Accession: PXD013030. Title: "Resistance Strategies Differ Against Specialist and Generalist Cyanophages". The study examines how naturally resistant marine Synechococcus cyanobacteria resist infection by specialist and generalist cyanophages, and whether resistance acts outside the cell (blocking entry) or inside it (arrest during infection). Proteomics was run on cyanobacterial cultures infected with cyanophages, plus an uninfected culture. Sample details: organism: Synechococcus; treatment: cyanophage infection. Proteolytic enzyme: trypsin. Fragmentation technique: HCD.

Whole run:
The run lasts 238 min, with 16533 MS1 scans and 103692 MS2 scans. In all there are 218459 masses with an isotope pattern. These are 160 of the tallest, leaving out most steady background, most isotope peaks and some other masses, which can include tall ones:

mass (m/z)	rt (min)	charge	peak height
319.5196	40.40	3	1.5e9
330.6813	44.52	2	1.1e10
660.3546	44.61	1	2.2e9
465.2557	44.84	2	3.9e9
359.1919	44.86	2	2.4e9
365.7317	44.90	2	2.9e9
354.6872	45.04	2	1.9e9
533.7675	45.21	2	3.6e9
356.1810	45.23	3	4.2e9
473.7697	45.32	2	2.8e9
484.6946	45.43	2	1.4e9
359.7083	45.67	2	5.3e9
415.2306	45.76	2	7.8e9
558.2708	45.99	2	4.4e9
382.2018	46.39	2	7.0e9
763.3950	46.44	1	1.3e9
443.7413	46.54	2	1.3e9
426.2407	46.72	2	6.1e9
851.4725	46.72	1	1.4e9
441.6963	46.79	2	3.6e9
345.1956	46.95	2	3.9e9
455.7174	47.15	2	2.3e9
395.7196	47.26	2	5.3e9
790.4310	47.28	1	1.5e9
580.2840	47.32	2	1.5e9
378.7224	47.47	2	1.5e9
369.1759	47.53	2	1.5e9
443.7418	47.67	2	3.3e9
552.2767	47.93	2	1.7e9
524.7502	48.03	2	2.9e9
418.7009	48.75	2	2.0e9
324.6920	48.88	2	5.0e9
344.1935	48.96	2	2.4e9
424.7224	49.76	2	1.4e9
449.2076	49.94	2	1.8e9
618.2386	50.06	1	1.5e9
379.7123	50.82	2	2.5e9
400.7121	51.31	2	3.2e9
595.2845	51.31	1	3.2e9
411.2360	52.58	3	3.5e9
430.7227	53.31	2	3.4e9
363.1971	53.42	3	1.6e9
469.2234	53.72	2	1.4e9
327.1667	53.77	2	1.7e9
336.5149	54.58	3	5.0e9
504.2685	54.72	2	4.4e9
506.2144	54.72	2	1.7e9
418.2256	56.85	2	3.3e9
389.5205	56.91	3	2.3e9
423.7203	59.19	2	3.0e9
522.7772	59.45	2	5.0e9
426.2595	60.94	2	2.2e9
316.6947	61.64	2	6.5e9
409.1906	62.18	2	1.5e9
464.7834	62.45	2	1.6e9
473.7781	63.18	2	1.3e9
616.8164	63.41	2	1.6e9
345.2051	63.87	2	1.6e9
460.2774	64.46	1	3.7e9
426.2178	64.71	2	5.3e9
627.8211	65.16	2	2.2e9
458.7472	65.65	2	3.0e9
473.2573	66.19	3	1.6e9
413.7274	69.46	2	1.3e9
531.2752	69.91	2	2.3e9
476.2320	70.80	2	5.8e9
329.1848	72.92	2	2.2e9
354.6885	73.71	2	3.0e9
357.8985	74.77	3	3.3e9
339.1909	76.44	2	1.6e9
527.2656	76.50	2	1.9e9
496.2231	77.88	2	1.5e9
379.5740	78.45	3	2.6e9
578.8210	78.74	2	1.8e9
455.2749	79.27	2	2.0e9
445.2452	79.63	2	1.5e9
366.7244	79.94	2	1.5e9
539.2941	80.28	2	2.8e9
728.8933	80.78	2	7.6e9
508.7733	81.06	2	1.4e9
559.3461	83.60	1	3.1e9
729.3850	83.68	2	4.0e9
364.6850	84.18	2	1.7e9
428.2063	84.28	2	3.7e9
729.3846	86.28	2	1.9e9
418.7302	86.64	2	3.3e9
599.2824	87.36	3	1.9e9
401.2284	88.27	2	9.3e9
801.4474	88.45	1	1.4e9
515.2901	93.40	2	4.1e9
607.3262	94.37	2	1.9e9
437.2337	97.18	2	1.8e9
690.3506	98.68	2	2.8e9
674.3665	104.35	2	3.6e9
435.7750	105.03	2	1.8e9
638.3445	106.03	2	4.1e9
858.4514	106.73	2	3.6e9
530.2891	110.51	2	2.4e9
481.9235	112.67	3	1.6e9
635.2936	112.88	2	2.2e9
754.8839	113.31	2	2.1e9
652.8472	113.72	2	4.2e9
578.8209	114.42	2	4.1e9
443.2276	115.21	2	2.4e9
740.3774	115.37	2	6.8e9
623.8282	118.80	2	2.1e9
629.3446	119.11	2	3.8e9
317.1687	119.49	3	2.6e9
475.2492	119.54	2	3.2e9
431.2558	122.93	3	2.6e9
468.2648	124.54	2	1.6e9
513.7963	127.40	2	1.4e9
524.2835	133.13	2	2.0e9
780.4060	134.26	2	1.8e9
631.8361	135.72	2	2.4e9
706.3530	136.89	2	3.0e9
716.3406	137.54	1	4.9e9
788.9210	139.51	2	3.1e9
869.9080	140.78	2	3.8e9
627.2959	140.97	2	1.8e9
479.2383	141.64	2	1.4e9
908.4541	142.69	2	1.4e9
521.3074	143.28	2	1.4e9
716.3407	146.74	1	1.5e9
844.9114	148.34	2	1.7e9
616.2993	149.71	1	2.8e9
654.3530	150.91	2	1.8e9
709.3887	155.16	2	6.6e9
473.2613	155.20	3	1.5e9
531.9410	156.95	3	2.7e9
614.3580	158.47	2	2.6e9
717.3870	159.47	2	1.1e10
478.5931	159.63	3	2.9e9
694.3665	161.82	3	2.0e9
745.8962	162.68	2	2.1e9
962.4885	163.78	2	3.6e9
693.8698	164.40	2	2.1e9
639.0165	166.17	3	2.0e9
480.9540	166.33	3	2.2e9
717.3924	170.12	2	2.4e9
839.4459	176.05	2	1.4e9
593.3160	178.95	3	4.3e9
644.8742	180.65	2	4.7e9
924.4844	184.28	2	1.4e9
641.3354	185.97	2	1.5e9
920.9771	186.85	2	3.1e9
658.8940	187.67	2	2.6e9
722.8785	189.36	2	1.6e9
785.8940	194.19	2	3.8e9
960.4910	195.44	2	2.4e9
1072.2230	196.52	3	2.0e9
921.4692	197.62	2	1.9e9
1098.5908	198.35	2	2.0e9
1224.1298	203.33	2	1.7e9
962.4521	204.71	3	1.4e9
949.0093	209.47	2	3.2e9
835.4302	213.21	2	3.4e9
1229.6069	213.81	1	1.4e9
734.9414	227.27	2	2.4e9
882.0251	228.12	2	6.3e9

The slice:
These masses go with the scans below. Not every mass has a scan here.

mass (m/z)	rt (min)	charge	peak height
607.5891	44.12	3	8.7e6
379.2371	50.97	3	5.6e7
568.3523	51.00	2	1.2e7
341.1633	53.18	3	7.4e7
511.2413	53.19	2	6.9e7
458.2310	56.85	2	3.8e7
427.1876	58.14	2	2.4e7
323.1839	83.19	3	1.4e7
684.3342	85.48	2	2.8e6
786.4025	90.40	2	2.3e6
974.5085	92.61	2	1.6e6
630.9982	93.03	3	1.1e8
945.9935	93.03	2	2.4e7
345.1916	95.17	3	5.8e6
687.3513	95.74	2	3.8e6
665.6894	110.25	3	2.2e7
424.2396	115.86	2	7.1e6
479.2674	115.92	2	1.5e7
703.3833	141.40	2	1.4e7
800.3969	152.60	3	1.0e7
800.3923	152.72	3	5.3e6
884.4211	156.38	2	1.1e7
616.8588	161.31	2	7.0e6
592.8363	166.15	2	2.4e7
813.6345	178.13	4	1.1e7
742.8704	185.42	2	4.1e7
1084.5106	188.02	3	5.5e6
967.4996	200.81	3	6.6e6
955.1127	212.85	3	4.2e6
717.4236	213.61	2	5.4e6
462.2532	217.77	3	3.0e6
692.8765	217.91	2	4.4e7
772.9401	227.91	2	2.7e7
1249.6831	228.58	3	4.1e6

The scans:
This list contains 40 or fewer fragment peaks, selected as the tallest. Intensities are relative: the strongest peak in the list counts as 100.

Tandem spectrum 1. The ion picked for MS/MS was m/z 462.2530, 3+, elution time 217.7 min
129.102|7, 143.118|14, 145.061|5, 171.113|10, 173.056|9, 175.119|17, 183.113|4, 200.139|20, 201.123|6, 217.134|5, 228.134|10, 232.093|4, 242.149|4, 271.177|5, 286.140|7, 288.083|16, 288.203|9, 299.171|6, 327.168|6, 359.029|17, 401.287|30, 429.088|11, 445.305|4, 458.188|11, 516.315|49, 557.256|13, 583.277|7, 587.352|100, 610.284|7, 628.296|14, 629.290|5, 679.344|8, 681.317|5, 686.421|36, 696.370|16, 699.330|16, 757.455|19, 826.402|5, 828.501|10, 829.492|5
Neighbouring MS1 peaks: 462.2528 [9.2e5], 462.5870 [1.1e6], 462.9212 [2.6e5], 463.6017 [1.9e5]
Putative IDs:
#1 DGDLGVAAVADLLR - firm, 99%
Fragment annotation: 175.12 y1 | 288.20 y2 | 401.29 y3 | 516.32 y4 | 587.35 y5 | 686.42 y6 | 757.46 y7 | 828.50 y8 | 173.06 b2 | 288.08 b3 | 458.19 b5 | 557.26 b6 | 628.30 b7 | 699.33 b8 | 271.18 y2-NH3 | 610.28 b7-H2O | 681.32 b8-H2O | 145.06 a2 | 143.12 LG-CO internal | 171.11 LG internal | 228.13 GVA internal | 242.15 VAA internal | 286.14 GDL internal | 299.17 GVAA internal

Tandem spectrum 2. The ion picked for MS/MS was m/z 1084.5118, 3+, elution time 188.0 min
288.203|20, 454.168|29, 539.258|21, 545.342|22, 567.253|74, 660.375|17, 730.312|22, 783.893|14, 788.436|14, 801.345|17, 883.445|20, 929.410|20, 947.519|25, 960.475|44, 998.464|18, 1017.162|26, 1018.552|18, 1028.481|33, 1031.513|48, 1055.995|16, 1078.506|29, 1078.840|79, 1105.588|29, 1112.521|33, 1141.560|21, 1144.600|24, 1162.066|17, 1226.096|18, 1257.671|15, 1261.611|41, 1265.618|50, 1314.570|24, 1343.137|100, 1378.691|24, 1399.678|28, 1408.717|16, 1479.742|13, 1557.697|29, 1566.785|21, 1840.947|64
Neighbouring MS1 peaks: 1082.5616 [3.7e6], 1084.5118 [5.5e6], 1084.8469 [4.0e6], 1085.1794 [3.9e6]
Putative IDs:
#1 SN(+0.98)NHIYAQVIDDDAQSTLC(+57.02)SASTVDKELR - tentative, 50%
#2 SNN(+0.98)HIYAQVIDDDAQSTLC(+57.02)SASTVDKELR - tentative, 45%
Fragment annotation under the best match: 288.20 y2 | 545.34 y4 | 660.38 y5 | 947.52 y8 | 1018.55 y9 | 1105.59 y10 | 1265.62 y11 | 1378.69 y12 | 1479.74 y13 | 1566.79 y14 | 783.89 y14^2 | 883.45 y16^2 | 998.46 y18^2 | 1056.00 y19^2 | 1112.52 y20^2 | 1162.07 y21^2 | 1226.10 y22^2 | 1261.61 y23^2 | 1343.14 y24^2 | 1399.68 y25^2 | 1017.16 y27^3 | 454.17 b4 | 567.25 b5 | 730.31 b6 | 801.35 b7 | 929.41 b8 | 1028.48 b9 | 1141.56 b10 | 1557.70 b14 | 539.26 a5 | 1078.51 p-H2O^3 | 1078.84 p-NH3^3

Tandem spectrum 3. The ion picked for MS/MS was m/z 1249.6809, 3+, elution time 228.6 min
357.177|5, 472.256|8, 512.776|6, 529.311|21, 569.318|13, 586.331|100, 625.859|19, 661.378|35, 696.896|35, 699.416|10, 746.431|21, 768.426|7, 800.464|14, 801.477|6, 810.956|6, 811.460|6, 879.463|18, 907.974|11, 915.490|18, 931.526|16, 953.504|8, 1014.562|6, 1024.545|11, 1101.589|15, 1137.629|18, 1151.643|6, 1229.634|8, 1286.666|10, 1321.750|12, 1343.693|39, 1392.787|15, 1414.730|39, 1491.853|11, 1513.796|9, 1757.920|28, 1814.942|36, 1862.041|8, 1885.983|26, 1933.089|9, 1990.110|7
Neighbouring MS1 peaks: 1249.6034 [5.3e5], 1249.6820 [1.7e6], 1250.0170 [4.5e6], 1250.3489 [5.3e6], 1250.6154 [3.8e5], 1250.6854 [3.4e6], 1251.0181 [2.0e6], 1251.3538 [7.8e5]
Putative IDs:
#1 VPTLSAAQGQALIAAVEQIAGPFVAGGQSVDTIGPSLGR - firm, 98%
Fragment annotation: 529.31 y5 | 586.33 y6 | 699.42 y7 | 800.46 y8 | 915.49 y9 | 1014.56 y10 | 1101.59 y11 | 1286.67 y13 | 1343.69 y14 | 1414.73 y15 | 1513.80 y16 | 1757.92 y18 | 879.46 y18^2 | 1814.94 y19 | 907.97 y19^2 | 1885.98 y20 | 768.43 b8 | 953.50 b10 | 1024.55 b11 | 1137.63 b12 | 1321.75 b14 | 1392.79 b15 | 1491.85 b16 | 1862.04 b19 | 1933.09 b20 | 1990.11 b21 | 357.18 VEQ internal | 472.26 PFVAG internal

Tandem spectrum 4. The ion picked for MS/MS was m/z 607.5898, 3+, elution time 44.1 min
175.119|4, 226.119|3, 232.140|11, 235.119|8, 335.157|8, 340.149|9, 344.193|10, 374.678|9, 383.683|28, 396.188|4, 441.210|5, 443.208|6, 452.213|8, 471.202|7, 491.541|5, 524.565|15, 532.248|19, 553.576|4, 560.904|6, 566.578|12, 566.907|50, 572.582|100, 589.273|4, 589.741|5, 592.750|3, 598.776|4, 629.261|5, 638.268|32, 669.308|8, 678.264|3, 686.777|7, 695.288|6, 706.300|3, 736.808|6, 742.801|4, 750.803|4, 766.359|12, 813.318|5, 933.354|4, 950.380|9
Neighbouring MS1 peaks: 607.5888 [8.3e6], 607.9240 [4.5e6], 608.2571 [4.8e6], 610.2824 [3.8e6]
Putative IDs: no confident match

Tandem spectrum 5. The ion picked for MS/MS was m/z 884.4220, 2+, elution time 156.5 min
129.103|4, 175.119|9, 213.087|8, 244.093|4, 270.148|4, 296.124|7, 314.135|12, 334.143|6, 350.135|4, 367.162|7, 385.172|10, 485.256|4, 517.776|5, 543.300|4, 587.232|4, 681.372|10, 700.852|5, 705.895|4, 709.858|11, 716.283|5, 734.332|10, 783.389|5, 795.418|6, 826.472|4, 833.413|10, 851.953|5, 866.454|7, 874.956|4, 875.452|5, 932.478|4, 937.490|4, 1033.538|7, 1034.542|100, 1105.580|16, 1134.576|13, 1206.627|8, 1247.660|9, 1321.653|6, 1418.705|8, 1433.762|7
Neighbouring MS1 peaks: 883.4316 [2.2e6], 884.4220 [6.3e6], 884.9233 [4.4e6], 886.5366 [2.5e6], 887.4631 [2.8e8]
Putative IDs:
#1 SDFPDTAPAANPVFYR - firm, 99%
Fragment annotation: 175.12 y1 | 485.26 y3 | 681.37 y5 | 795.42 y6 | 866.45 y7 | 937.49 y8 | 1034.54 y9 | 517.78 y9^2 | 1105.58 y10 | 1206.63 y11 | 1321.65 y12 | 1418.71 y13 | 709.86 y13^2 | 783.39 y14^2 | 350.14 b3 | 700.85 y13-H2O^2 | 716.28 b7-H2O | 213.09 PD internal | 296.12 PDT-H2O internal | 314.14 PDT internal | 385.17 PDTA internal

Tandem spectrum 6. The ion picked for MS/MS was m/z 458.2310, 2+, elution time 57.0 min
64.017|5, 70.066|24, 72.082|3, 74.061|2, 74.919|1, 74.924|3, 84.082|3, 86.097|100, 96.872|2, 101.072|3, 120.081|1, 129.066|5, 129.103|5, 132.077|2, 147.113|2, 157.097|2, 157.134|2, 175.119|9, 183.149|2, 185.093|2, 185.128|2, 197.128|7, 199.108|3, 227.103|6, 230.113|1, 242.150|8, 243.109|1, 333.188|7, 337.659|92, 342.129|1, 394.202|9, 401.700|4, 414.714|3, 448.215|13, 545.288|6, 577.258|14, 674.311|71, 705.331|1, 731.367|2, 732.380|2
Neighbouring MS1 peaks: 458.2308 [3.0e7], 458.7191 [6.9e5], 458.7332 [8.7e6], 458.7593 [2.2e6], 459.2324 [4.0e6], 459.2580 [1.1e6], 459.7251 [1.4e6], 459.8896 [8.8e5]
Putative IDs:
#1 GALPEDSAR - firm, 99%
Fragment annotation: 175.12 y1 | 333.19 y3 | 448.22 y4 | 577.26 y5 | 674.31 y6 | 337.66 y6^2 | 394.20 y7^2 | 129.07 b2 | 242.15 b3 | 101.07 a2 | 157.13 AL-CO internal | 185.13 AL internal | 199.11 PE-CO internal | 227.10 PE internal | 342.13 PED internal | 70.07 immonium P | 86.10 immonium L/I

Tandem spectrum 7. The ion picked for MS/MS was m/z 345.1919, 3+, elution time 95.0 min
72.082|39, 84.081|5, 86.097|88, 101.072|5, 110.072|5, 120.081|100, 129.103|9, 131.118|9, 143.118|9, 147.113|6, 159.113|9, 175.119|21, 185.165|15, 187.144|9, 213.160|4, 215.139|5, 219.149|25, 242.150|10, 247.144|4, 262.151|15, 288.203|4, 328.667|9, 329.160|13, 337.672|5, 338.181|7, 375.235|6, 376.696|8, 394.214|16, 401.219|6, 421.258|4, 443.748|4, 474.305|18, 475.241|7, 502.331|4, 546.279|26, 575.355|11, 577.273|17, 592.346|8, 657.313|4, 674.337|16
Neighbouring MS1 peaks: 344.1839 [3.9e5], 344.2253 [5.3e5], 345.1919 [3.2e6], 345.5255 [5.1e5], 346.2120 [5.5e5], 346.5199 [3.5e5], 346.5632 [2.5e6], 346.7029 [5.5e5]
Putative IDs:
#1 FVLQAHYR - firm, 99%
Fragment annotation: 175.12 y1 | 338.18 y2 | 475.24 y3 | 546.28 y4 | 674.34 y5 | 337.67 y5^2 | 394.21 y6^2 | 443.75 y7^2 | 247.14 b2 | 657.31 y5-NH3 | 329.16 y5-NH3^2 | 219.15 a2 | 185.17 VL-CO internal | 213.16 VL internal | 242.15 LQ internal | 72.08 immonium V | 86.10 immonium L/I | 101.07 immonium Q | 110.07 immonium H | 120.08 immonium F

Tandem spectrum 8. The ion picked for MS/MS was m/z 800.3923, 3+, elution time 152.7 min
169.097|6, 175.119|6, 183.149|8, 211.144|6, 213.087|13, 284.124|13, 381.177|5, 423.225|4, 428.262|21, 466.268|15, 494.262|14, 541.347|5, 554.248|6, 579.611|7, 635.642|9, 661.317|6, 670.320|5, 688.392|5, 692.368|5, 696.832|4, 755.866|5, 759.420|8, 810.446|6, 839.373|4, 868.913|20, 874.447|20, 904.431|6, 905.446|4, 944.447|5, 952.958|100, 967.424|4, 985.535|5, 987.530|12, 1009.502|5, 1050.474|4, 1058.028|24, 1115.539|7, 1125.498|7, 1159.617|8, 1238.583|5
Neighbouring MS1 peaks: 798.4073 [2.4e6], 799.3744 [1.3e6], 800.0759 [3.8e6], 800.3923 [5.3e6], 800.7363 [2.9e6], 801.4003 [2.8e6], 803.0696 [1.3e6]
Putative IDs:
#1 APDPLPAPEGFC(+57.02)GQLRPYQER selected as M+1 - good, 90%
Fragment annotation: 175.12 y1 | 755.87 y12^2 | 868.91 y14^2 | 904.43 y15^2 | 952.96 y16^2 | 1009.50 y17^2 | 1058.03 y18^2 | 1115.54 y19^2 | 169.10 b2 | 284.12 b3 | 381.18 b4 | 494.26 b5 | 944.45 y16-NH3^2 | 466.27 a5 | 183.15 PL-CO internal | 211.14 PL internal | 213.09 PD internal | 423.23 PDPL internal

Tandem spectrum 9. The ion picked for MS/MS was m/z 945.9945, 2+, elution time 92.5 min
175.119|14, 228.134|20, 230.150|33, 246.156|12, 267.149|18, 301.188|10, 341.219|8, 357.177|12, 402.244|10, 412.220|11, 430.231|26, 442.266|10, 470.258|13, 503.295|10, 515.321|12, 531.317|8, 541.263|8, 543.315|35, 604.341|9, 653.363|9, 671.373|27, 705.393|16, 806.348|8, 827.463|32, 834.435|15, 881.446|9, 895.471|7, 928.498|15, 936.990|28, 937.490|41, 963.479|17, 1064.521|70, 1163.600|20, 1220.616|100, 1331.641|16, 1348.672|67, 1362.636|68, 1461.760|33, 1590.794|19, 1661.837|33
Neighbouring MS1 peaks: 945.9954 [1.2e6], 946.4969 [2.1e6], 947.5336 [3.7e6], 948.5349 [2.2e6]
Putative IDs:
#1 TKAEIQGVTEETTTGVAR - firm, 99%
Fragment annotation: 175.12 y1 | 246.16 y2 | 402.24 y4 | 503.30 y5 | 604.34 y6 | 705.39 y7 | 834.44 y8 | 963.48 y9 | 1064.52 y10 | 1163.60 y11 | 1220.62 y12 | 1348.67 y13 | 1461.76 y14 | 1590.79 y15 | 1661.84 y16 | 895.47 y17^2 | 230.15 b2 | 301.19 b3 | 430.23 b4 | 543.32 b5 | 671.37 b6 | 827.46 b8 | 1331.64 y13-NH3 | 412.22 b4-H2O | 653.36 b6-H2O | 515.32 a5 | 936.99 p-H2O^2 | 937.49 p-NH3^2 | 228.13 GVA internal | 442.27 KAEI internal

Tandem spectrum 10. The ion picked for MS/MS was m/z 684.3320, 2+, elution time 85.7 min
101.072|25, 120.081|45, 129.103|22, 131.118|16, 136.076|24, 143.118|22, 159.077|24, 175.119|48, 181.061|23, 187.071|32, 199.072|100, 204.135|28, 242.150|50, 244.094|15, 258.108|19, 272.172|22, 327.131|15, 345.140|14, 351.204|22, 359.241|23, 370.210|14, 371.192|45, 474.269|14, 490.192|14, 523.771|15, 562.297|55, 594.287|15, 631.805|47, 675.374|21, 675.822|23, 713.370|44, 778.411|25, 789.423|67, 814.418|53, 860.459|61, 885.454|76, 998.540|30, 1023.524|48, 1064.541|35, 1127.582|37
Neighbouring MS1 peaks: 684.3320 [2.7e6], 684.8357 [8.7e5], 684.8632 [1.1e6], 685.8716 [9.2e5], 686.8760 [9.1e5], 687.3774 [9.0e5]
Putative IDs:
#1 GEGTYANLSQTAR - firm, 99%
Fragment annotation: 175.12 y1 | 562.30 y5 | 675.37 y6 | 789.42 y7 | 860.46 y8 | 1023.52 y9 | 187.07 b2 | 244.09 b3 | 345.14 b4 | 327.13 b4-H2O | 490.19 b5-H2O | 159.08 a2 | 675.82 p-NH3^2 | 101.07 immonium Q | 136.08 immonium Y

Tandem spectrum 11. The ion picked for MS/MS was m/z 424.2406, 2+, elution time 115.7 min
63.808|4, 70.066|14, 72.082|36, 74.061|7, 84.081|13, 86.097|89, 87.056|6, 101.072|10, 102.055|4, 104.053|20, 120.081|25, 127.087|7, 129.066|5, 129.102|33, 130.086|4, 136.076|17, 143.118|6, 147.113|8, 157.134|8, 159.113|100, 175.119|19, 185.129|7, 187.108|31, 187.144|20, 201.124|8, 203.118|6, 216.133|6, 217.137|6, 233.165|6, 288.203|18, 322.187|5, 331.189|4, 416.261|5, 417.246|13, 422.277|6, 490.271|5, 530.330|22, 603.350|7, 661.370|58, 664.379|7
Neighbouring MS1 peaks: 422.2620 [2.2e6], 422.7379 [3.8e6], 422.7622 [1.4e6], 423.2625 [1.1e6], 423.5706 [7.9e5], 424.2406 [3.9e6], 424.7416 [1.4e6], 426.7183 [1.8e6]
Putative IDs:
#1 SVMLEIR - firm, 99%
Fragment annotation: 175.12 y1 | 288.20 y2 | 417.25 y3 | 530.33 y4 | 661.37 y5 | 331.19 y5^2 | 187.11 b2 | 322.19 y5-H2O^2 | 159.11 a2 | 72.08 immonium V | 86.10 immonium L/I | 102.06 immonium E | 104.05 immonium M

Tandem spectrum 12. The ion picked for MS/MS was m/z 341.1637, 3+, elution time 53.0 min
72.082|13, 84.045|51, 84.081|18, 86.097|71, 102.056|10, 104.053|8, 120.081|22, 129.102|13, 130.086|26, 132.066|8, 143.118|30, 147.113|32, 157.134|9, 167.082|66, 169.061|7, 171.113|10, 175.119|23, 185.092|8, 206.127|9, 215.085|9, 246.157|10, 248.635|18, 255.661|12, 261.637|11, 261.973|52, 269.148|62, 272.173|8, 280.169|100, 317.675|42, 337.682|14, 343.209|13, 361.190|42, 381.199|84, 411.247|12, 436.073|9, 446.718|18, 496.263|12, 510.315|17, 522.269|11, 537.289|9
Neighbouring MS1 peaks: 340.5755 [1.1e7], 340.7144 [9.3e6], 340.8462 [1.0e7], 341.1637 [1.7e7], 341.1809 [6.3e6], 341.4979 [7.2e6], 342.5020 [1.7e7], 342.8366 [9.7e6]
Putative IDs:
#1 EMSDLRDR - firm, 99%
Fragment annotation: 175.12 y1 | 280.17 y4^2 | 337.68 y5^2 | 381.20 y6^2 | 446.72 y7^2 | 102.06 a1 | 84.05 immonium E-H2O | 86.10 immonium L/I | 104.05 immonium M

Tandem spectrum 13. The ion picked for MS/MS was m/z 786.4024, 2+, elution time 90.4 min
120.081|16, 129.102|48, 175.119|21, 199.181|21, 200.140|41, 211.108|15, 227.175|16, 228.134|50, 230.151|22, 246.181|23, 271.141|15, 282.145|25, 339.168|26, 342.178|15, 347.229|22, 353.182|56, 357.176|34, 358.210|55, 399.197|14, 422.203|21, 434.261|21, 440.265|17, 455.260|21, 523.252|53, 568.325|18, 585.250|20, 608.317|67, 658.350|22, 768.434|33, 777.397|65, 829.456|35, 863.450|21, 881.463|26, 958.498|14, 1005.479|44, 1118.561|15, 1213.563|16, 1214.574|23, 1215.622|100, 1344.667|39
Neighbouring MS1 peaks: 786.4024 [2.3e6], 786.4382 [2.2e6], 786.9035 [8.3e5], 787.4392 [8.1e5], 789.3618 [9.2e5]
Putative IDs: unknown

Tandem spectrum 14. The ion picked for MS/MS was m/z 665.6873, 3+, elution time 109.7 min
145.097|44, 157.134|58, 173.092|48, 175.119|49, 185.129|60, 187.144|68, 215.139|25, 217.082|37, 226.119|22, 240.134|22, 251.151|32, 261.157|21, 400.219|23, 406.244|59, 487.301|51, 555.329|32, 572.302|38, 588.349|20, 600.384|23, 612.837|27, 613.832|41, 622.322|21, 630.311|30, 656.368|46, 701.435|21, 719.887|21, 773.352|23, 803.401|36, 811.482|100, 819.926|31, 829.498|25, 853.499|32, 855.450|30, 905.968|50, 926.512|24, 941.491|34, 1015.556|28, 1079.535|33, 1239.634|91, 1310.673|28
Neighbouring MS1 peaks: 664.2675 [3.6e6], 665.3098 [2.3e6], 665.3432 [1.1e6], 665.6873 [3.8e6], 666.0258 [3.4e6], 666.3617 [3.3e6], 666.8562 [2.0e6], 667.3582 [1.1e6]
Putative IDs:
#1 IATAAEKAPTDDPNIQALR - firm, 99%
Fragment annotation: 175.12 y1 | 487.30 y4 | 600.38 y5 | 811.48 y7 | 406.24 y7^2 | 926.51 y8 | 1239.63 y11 | 1310.67 y12 | 719.89 y13^2 | 819.93 y15^2 | 855.45 y16^2 | 905.97 y17^2 | 941.49 y18^2 | 185.13 b2 | 157.13 a2 | 145.10 AT-CO internal | 173.09 AT internal | 217.08 TD internal | 400.22 AAEK internal

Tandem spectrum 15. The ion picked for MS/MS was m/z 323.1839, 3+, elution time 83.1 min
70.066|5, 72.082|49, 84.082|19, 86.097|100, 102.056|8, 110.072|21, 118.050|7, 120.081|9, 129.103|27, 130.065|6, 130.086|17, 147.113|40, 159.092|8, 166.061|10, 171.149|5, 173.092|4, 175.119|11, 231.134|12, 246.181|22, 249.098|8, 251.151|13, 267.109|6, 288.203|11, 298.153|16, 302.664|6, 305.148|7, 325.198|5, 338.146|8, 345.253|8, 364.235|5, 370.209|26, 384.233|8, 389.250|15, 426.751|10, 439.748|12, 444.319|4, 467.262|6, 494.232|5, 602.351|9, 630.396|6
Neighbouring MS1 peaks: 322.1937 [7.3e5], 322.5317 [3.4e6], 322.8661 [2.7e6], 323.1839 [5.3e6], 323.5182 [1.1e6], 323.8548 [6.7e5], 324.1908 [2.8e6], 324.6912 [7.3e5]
Putative IDs:
#1 AEHWVVVK - firm, 99%
Fragment annotation: 147.11 y1 | 246.18 y2 | 345.25 y3 | 444.32 y4 | 630.40 y5 | 384.23 y6^2 | 338.15 b3 | 129.10 y1-H2O | 130.09 y1-NH3 | 439.75 y7-H2O^2 | 173.09 a2 | 72.08 immonium V | 84.08 immonium K-NH3 | 102.06 immonium E | 110.07 immonium H | 159.09 immonium W

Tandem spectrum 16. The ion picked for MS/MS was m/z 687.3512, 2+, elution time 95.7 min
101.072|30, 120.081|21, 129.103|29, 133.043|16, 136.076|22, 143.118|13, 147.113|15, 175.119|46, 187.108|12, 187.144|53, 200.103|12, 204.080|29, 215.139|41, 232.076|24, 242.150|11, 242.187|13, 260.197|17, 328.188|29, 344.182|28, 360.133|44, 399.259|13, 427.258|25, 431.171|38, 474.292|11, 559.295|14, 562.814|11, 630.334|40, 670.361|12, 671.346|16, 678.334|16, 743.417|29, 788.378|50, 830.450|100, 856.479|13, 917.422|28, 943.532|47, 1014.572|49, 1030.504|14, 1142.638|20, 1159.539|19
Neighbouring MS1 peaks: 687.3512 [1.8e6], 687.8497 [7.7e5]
Putative IDs:
#1 C(+57.02)AQALSLAQQGAR - firm, 99%
Fragment annotation: 175.12 y1 | 559.30 y5 | 630.33 y6 | 743.42 y7 | 830.45 y8 | 943.53 y9 | 1014.57 y10 | 1142.64 y11 | 232.08 b2 | 360.13 b3 | 431.17 b4 | 562.81 y11-H2O^2 | 133.04 a1 | 204.08 a2 | 200.10 AQ internal | 101.07 immonium Q

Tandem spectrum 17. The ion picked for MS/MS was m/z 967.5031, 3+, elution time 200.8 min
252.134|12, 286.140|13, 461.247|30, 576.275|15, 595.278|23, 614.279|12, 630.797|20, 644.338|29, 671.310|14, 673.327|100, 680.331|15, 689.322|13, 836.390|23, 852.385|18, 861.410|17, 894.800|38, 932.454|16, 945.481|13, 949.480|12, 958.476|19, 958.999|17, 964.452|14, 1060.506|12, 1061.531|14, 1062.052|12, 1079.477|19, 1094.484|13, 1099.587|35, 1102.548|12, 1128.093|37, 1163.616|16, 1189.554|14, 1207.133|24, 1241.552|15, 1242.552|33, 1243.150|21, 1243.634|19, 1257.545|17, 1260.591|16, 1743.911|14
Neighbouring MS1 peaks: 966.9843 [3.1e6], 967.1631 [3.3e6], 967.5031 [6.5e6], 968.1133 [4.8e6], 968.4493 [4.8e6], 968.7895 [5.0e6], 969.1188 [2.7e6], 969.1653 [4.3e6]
Putative IDs:
#1 SEPTASAGPATLLIIDTETTGLDPEKDR selected as M+2 - tentative, 60%
Fragment annotation: 644.34 y5 | 1099.59 y20^2 | 1128.09 y21^2 | 1163.62 y22^2 | 1207.13 y23^2 | 894.80 y26^3 | 286.14 a3

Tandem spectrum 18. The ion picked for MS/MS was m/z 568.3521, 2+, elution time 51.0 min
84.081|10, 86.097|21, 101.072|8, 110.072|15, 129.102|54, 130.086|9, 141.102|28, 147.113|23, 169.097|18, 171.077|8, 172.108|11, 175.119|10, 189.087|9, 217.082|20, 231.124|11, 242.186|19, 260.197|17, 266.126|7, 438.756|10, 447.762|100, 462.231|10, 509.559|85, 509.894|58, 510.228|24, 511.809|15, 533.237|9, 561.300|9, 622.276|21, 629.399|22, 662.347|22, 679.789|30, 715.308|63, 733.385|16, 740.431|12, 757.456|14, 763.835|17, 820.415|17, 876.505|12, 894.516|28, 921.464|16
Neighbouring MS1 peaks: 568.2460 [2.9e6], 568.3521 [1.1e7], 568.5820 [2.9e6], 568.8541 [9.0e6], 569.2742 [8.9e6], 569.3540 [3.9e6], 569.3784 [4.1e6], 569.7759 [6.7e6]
Putative IDs:
#1 LKHQGAGAILK - firm, 99%
Fragment annotation: 147.11 y1 | 260.20 y2 | 629.40 y7 | 757.46 y8 | 894.52 y9 | 447.76 y9^2 | 511.81 y10^2 | 242.19 b2 | 876.51 b9 | 438.76 b9^2 | 129.10 y1-H2O | 130.09 y1-NH3 | 740.43 y8-NH3 | 84.08 immonium K-NH3 | 86.10 immonium L/I | 101.07 immonium Q | 110.07 immonium H
Likely co-fragmented peptide: TDTSATVEASR (2+, m/z 569.27): 175.12 y1 | 217.08 b2 | 462.23 y4 | 561.30 y5 | 662.35 y6 | 733.39 y7 | 820.42 y8 | 921.46 y9

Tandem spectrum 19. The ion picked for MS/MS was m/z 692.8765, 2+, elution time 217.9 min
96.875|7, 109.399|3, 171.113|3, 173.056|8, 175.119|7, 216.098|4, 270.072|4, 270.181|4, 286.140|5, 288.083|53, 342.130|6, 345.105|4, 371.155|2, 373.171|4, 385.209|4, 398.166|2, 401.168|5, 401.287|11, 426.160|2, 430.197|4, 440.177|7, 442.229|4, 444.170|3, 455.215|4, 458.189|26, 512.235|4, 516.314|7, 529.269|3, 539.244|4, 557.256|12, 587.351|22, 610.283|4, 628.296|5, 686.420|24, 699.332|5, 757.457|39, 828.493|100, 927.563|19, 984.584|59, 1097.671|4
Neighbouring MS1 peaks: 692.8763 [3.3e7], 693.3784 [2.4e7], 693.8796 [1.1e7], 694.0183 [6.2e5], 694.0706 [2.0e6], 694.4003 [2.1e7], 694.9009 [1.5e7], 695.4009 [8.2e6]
Same neutral mass as scan 1, at another charge and at about the same time. Recurring here: scan 1's b8, y1, y3, y4, y5, y6, y7 and y8.
Putative IDs:
#1 DGDLGVAAVADLLR - firm, 99%
Fragment annotation: 175.12 y1 | 401.29 y3 | 516.31 y4 | 587.35 y5 | 686.42 y6 | 757.46 y7 | 828.49 y8 | 927.56 y9 | 984.58 y10 | 1097.67 y11 | 173.06 b2 | 288.08 b3 | 401.17 b4 | 458.19 b5 | 557.26 b6 | 628.30 b7 | 699.33 b8 | 270.07 b3-H2O | 440.18 b5-H2O | 539.24 b6-H2O | 610.28 b7-H2O | 373.17 a4 | 430.20 a5 | 171.11 LG internal | 270.18 LGV internal | 286.14 GDL internal | 385.21 DLGV internal

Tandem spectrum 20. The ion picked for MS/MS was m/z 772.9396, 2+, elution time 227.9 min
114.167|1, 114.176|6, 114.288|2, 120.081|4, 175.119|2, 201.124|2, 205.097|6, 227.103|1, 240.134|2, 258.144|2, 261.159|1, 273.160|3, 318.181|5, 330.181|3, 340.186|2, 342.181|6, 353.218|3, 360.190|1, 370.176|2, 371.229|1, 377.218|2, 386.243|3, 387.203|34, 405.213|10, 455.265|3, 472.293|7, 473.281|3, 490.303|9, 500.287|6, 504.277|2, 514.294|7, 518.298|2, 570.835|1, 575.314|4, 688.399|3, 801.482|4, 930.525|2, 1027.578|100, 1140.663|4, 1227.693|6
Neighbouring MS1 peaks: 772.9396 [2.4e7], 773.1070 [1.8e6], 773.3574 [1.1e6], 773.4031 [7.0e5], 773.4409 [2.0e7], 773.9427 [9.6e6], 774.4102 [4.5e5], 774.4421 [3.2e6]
Putative IDs:
#1 FGLSIPELLATVER - firm, 99%
Fragment annotation: 175.12 y1 | 504.28 y4 | 575.31 y5 | 688.40 y6 | 801.48 y7 | 930.53 y8 | 1027.58 y9 | 514.29 y9^2 | 1140.66 y10 | 570.84 y10^2 | 1227.69 y11 | 205.10 b2 | 318.18 b3 | 405.21 b4 | 518.30 b5 | 387.20 b4-H2O | 500.29 b5-H2O | 377.22 a4 | 490.30 a5 | 201.12 LS internal | 227.10 PE internal | 240.13 GLS-H2O internal | 258.14 GLS internal | 340.19 IPE internal | 371.23 GLSI internal | 120.08 immonium F

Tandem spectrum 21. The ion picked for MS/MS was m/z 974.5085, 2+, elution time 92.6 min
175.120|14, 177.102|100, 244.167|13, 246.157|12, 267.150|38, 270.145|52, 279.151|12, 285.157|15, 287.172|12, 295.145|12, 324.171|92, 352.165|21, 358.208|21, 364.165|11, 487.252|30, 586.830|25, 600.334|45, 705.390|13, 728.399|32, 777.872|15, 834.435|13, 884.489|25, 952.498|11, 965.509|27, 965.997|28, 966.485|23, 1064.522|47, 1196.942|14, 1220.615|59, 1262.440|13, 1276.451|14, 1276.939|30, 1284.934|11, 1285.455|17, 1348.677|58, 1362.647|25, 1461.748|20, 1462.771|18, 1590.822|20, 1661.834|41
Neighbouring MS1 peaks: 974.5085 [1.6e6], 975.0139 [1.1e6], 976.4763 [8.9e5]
Putative IDs:
#1 TK(+57.02)AEIQGVTEETTTGVAR - tentative, 40%
#2 (+57.02)-TKAEIQGVTEETTTGVAR - speculative, 35%
Fragment annotation under the best match: 175.12 y1 | 246.16 y2 | 705.39 y7 | 834.44 y8 | 1064.52 y10 | 1220.62 y12 | 1348.68 y13 | 1461.75 y14 | 1590.82 y15 | 1661.83 y16 | 287.17 b2 | 358.21 b3 | 487.25 b4 | 600.33 b5 | 728.40 b6 | 884.49 b8 | 270.15 b2-NH3 | 965.51 p-H2O^2 | 966.00 p-NH3^2 | 285.16 QGV internal

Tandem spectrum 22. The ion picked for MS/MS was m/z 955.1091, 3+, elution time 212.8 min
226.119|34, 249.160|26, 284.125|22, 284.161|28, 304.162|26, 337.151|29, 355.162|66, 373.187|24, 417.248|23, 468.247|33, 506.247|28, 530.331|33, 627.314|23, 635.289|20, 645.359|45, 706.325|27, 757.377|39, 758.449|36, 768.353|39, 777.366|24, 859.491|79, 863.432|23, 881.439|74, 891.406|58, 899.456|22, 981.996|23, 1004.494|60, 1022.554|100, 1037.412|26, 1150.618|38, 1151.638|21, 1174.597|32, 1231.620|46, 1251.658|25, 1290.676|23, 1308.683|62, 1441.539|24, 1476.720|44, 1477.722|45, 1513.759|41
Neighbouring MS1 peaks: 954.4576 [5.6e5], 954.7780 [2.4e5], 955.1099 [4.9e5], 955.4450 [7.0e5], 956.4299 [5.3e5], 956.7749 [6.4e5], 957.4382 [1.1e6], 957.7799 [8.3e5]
Putative IDs:
#1 LYSNAGDSNDMASDLGTQYTLDLLER selected as M+1 - good, 90%
Fragment annotation: 304.16 y2 | 417.25 y3 | 530.33 y4 | 645.36 y5 | 758.45 y6 | 859.49 y7 | 1022.55 y8 | 1150.62 y9 | 1251.66 y10 | 1308.68 y11 | 1037.41 b10 | 1441.54 b14 | 1290.68 y11-H2O | 249.16 a2

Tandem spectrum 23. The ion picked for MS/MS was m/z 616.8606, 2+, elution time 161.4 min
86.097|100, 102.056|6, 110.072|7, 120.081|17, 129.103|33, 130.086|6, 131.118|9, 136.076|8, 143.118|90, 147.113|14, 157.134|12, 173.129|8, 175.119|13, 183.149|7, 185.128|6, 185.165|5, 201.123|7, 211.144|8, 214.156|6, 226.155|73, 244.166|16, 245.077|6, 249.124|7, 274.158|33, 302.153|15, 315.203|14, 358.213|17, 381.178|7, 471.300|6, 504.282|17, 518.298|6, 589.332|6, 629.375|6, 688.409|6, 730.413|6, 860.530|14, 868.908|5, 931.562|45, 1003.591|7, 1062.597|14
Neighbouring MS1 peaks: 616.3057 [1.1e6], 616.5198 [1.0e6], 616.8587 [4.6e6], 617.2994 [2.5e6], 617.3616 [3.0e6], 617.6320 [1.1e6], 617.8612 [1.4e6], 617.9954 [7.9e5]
Putative IDs: unknown

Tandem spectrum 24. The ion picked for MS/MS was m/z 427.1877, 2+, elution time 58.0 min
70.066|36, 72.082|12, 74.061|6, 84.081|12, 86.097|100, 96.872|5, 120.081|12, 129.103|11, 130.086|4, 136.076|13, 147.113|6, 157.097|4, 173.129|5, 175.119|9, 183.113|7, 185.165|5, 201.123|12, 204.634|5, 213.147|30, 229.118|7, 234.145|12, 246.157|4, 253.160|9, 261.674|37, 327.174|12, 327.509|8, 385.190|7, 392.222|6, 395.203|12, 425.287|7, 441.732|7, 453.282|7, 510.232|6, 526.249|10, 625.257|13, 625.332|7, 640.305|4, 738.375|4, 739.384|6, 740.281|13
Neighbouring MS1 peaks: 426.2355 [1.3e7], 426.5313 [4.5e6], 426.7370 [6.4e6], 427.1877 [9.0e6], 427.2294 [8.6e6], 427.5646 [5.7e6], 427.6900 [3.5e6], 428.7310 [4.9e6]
Putative IDs:
#1 LDDDGYR - firm, 99%
Fragment annotation: 175.12 y1 | 395.20 y3 | 510.23 y4 | 625.26 y5 | 740.28 y6 | 229.12 b2 | 201.12 a2 | 86.10 immonium L/I | 136.08 immonium Y

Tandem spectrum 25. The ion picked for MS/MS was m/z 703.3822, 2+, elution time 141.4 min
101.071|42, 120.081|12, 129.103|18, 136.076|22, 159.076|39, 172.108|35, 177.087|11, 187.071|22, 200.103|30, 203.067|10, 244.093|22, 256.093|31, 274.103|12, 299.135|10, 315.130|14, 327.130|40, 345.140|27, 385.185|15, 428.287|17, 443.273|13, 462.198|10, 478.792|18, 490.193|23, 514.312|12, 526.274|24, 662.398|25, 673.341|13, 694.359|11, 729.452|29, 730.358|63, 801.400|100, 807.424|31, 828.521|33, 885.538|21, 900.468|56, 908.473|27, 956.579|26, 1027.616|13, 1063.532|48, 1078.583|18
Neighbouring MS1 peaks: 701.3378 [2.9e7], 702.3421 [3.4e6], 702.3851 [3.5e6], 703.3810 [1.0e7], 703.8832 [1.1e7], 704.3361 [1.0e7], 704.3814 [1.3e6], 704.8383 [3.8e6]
Putative IDs:
#1 KSVITTVVGAADSAS - firm, 99%
Fragment annotation: 177.09 y2 | 428.29 b4 | 729.45 b7 | 828.52 b8 | 885.54 b9 | 443.27 b9^2 | 956.58 b10 | 478.79 b10^2 | 1027.62 b11 | 514.31 b11^2 | 159.08 y2-H2O | 200.10 GAA internal | 256.09 ADS-H2O internal | 274.10 ADS internal | 315.13 GAAD internal | 345.14 AADS internal

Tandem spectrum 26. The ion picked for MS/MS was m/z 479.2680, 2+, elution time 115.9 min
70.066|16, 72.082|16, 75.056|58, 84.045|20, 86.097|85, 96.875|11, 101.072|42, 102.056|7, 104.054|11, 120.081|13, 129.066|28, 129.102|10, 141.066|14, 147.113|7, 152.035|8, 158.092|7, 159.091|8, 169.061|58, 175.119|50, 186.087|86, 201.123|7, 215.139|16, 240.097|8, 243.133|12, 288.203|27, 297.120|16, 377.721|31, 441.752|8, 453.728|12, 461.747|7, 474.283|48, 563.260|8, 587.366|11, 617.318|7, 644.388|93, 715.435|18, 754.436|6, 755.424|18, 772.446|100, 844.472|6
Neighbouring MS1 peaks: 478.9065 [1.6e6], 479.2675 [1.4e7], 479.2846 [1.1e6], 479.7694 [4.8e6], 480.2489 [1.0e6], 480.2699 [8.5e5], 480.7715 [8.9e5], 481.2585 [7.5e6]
Putative IDs:
#1 GQQGLWIR - firm, 99%
Fragment annotation: 175.12 y1 | 288.20 y2 | 474.28 y3 | 587.37 y4 | 644.39 y5 | 772.45 y6 | 186.09 b2 | 755.42 y6-NH3 | 169.06 b2-NH3 | 297.12 b3-NH3 | 158.09 a2 | 84.05 immonium Q-NH3 | 86.10 immonium L/I | 101.07 immonium Q | 159.09 immonium W

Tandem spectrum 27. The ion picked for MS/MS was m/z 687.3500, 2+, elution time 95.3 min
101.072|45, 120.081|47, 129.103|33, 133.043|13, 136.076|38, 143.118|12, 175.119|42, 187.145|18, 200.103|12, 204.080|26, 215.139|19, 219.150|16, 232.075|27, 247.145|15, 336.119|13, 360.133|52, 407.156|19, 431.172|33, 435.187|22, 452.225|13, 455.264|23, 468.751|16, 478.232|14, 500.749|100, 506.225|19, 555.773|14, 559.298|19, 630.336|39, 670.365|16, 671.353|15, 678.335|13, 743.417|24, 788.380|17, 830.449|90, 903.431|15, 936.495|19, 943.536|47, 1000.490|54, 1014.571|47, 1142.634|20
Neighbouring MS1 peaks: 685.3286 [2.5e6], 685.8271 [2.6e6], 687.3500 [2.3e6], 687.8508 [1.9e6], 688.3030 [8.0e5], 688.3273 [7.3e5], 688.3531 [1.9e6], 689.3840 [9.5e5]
Same precursor as scan 16 and at about the same time. Shared peaks include scan 16's y1, y5, y6, y7, y8, y9, y10 and y11.
Putative IDs:
#1 C(+57.02)AQALSLAQQGAR - firm, 99%
Fragment annotation: 175.12 y1 | 559.30 y5 | 630.34 y6 | 743.42 y7 | 830.45 y8 | 943.54 y9 | 1014.57 y10 | 1142.63 y11 | 232.08 b2 | 360.13 b3 | 431.17 b4 | 133.04 a1 | 204.08 a2 | 200.10 AQ internal | 101.07 immonium Q

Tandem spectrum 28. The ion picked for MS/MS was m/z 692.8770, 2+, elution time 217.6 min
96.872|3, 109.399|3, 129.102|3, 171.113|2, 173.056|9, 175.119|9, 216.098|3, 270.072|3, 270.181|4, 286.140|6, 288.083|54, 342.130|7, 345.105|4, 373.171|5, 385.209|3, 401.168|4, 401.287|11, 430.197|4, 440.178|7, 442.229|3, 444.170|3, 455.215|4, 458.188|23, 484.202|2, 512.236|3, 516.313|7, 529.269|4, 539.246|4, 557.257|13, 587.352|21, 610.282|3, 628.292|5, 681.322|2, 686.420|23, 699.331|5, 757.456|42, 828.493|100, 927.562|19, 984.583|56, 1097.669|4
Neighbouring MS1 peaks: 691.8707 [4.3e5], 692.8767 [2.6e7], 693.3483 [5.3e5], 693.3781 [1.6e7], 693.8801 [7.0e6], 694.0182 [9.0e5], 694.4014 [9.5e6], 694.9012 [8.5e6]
Same precursor as scan 19 and at about the same time. Shared peaks include that scan's y4, y5, y6, y7, y8, y9, y10 and y11.
Putative IDs:
#1 DGDLGVAAVADLLR - firm, 99%
Fragment annotation: 175.12 y1 | 401.29 y3 | 516.31 y4 | 587.35 y5 | 686.42 y6 | 757.46 y7 | 828.49 y8 | 927.56 y9 | 984.58 y10 | 1097.67 y11 | 173.06 b2 | 288.08 b3 | 401.17 b4 | 458.19 b5 | 557.26 b6 | 628.29 b7 | 699.33 b8 | 270.07 b3-H2O | 440.18 b5-H2O | 539.25 b6-H2O | 610.28 b7-H2O | 681.32 b8-H2O | 373.17 a4 | 430.20 a5 | 171.11 LG internal | 270.18 LGV internal | 286.14 GDL internal | 385.21 DLGV internal

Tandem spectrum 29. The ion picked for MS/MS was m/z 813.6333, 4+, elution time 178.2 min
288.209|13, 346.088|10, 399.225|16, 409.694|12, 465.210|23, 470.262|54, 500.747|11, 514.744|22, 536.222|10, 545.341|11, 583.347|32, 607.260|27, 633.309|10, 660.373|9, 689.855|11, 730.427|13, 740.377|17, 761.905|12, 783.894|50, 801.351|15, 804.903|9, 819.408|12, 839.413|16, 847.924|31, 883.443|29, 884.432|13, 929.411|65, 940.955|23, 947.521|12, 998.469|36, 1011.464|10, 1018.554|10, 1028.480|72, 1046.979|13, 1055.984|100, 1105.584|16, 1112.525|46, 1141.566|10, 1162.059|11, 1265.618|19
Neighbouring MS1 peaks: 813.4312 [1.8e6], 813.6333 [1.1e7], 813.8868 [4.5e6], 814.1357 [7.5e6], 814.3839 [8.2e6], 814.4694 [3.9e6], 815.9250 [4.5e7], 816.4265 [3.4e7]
Putative IDs:
#1 SNN(+0.98)HIYAQVIDDDAQSTLC(+57.02)SASTVDKELR - tentative, 45%
#2 SN(+0.98)NHIYAQVIDDDAQSTLC(+57.02)SASTVDKELR - tentative, 45%
Fragment annotation under the best match: 545.34 y4 | 660.37 y5 | 947.52 y8 | 1018.55 y9 | 1105.58 y10 | 1265.62 y11 | 633.31 y11^2 | 689.86 y12^2 | 740.38 y13^2 | 783.89 y14^2 | 847.92 y15^2 | 883.44 y16^2 | 940.96 y17^2 | 998.47 y18^2 | 1055.98 y19^2 | 1112.53 y20^2 | 1162.06 y21^2 | 801.35 b7 | 929.41 b8 | 465.21 b8^2 | 1028.48 b9 | 514.74 b9^2 | 1141.57 b10 | 839.41 y15-NH3^2 | 1046.98 y19-H2O^2 | 346.09 DDD internal

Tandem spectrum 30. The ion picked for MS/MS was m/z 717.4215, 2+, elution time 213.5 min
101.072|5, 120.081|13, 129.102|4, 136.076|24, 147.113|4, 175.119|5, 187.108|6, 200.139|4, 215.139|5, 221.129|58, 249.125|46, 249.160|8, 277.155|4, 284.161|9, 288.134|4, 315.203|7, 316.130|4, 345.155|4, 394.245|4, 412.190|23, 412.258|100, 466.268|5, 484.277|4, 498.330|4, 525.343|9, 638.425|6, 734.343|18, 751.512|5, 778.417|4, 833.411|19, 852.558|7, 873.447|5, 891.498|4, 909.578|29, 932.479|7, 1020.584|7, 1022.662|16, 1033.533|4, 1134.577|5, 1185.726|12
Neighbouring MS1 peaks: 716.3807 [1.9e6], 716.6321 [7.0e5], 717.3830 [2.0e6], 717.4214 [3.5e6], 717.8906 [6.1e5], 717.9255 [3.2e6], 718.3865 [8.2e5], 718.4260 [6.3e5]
Putative IDs:
#1 TFYLGTLLLPPAK - good, 90%
Fragment annotation: 147.11 y1 | 315.20 y3 | 412.26 y4 | 525.34 y5 | 638.43 y6 | 751.51 y7 | 852.56 y8 | 909.58 y9 | 1022.66 y10 | 1185.73 y11 | 249.13 b2 | 412.19 b3 | 129.10 y1-H2O | 200.14 y2-H2O | 394.25 y4-H2O | 778.42 b7-H2O | 891.50 b8-H2O | 221.13 a2 | 215.14 TL internal | 249.16 YL-CO internal | 277.16 YL internal | 120.08 immonium F | 136.08 immonium Y

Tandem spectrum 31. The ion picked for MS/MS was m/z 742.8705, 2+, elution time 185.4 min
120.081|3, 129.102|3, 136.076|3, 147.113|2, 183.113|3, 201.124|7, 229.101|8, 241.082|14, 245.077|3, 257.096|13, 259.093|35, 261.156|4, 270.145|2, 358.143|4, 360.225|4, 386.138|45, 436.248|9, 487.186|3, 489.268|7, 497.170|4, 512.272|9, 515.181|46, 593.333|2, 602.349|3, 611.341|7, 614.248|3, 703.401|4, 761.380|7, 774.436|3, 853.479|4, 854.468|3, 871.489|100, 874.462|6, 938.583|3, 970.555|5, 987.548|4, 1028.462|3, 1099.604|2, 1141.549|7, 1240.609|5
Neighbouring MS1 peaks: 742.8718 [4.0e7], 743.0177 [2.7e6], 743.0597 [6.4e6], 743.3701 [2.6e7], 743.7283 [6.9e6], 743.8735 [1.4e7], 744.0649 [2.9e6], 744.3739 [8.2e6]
Putative IDs:
#1 C(+39.99)LEEVPATIEVNK - fair, 75%
Fragment annotation: 147.11 y1 | 261.16 y2 | 360.23 y3 | 489.27 y4 | 602.35 y5 | 703.40 y6 | 774.44 y7 | 871.49 y8 | 436.25 y8^2 | 970.56 y9 | 1099.60 y10 | 257.10 b2 | 386.14 b3 | 515.18 b4 | 614.25 b5 | 129.10 y1-H2O | 853.48 y8-H2O | 854.47 y8-NH3 | 497.17 b4-H2O | 229.10 a2 | 358.14 a3 | 487.19 a4 | 241.08 EE-H2O internal | 259.09 EE internal | 270.15 PAT internal | 512.27 PATIE internal | 611.34 PATIEV internal

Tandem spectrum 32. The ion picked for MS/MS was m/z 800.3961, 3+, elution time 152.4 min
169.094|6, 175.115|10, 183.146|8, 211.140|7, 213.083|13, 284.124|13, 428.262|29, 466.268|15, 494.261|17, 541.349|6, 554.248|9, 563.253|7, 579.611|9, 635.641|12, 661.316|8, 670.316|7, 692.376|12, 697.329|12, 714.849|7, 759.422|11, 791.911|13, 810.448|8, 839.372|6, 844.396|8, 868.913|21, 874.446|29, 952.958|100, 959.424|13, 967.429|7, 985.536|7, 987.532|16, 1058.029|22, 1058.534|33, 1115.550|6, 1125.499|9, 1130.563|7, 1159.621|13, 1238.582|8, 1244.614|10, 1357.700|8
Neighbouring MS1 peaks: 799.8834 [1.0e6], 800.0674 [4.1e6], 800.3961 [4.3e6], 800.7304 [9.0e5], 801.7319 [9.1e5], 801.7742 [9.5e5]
Putative IDs:
#1 APDPLPAPEGFC(+57.02)GQLRPYQER selected as M+1 - good, 90%
Fragment annotation: 868.91 y14^2 | 952.96 y16^2 | 1058.03 y18^2 | 1115.55 y19^2 | 284.12 b3 | 494.26 b5 | 466.27 a5 | 1058.53 y18^2+i

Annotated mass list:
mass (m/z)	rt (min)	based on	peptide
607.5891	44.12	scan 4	not assigned
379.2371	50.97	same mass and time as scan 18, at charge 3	LKHQGAGAILK
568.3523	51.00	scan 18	LKHQGAGAILK
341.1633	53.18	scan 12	EMSDLRDR
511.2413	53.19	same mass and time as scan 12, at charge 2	EMSDLRDR
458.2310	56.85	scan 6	GALPEDSAR
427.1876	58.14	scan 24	LDDDGYR
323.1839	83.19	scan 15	AEHWVVVK
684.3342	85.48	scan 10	GEGTYANLSQTAR
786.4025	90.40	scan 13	not assigned
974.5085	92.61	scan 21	TK(+57.02)AEIQGVTEETTTGVAR (only a guess)
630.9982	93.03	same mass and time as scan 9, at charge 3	TKAEIQGVTEETTTGVAR
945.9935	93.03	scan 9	TKAEIQGVTEETTTGVAR
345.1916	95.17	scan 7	FVLQAHYR
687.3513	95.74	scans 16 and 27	C(+57.02)AQALSLAQQGAR
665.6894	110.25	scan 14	IATAAEKAPTDDPNIQALR
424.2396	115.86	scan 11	SVMLEIR
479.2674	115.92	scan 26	GQQGLWIR
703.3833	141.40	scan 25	KSVITTVVGAADSAS
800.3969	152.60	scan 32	APDPLPAPEGFC(+57.02)GQLRPYQER selected as M+1
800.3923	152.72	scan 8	APDPLPAPEGFC(+57.02)GQLRPYQER selected as M+1
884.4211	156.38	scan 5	SDFPDTAPAANPVFYR
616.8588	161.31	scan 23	not assigned
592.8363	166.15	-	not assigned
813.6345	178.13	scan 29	SNN(+0.98)HIYAQVIDDDAQSTLC(+57.02)SASTVDKELR (site uncertain)
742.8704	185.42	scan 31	C(+39.99)LEEVPATIEVNK (uncertain)
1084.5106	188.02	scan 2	SN(+0.98)NHIYAQVIDDDAQSTLC(+57.02)SASTVDKELR (site uncertain)
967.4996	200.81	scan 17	SEPTASAGPATLLIIDTETTGLDPEKDR selected as M+2 (uncertain)
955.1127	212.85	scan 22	LYSNAGDSNDMASDLGTQYTLDLLER selected as M+1
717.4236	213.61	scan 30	TFYLGTLLLPPAK
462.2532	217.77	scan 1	DGDLGVAAVADLLR
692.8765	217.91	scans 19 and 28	DGDLGVAAVADLLR
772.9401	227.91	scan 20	FGLSIPELLATVER
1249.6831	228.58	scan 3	VPTLSAAQGQALIAAVEQIAGPFVAGGQSVDTIGPSLGR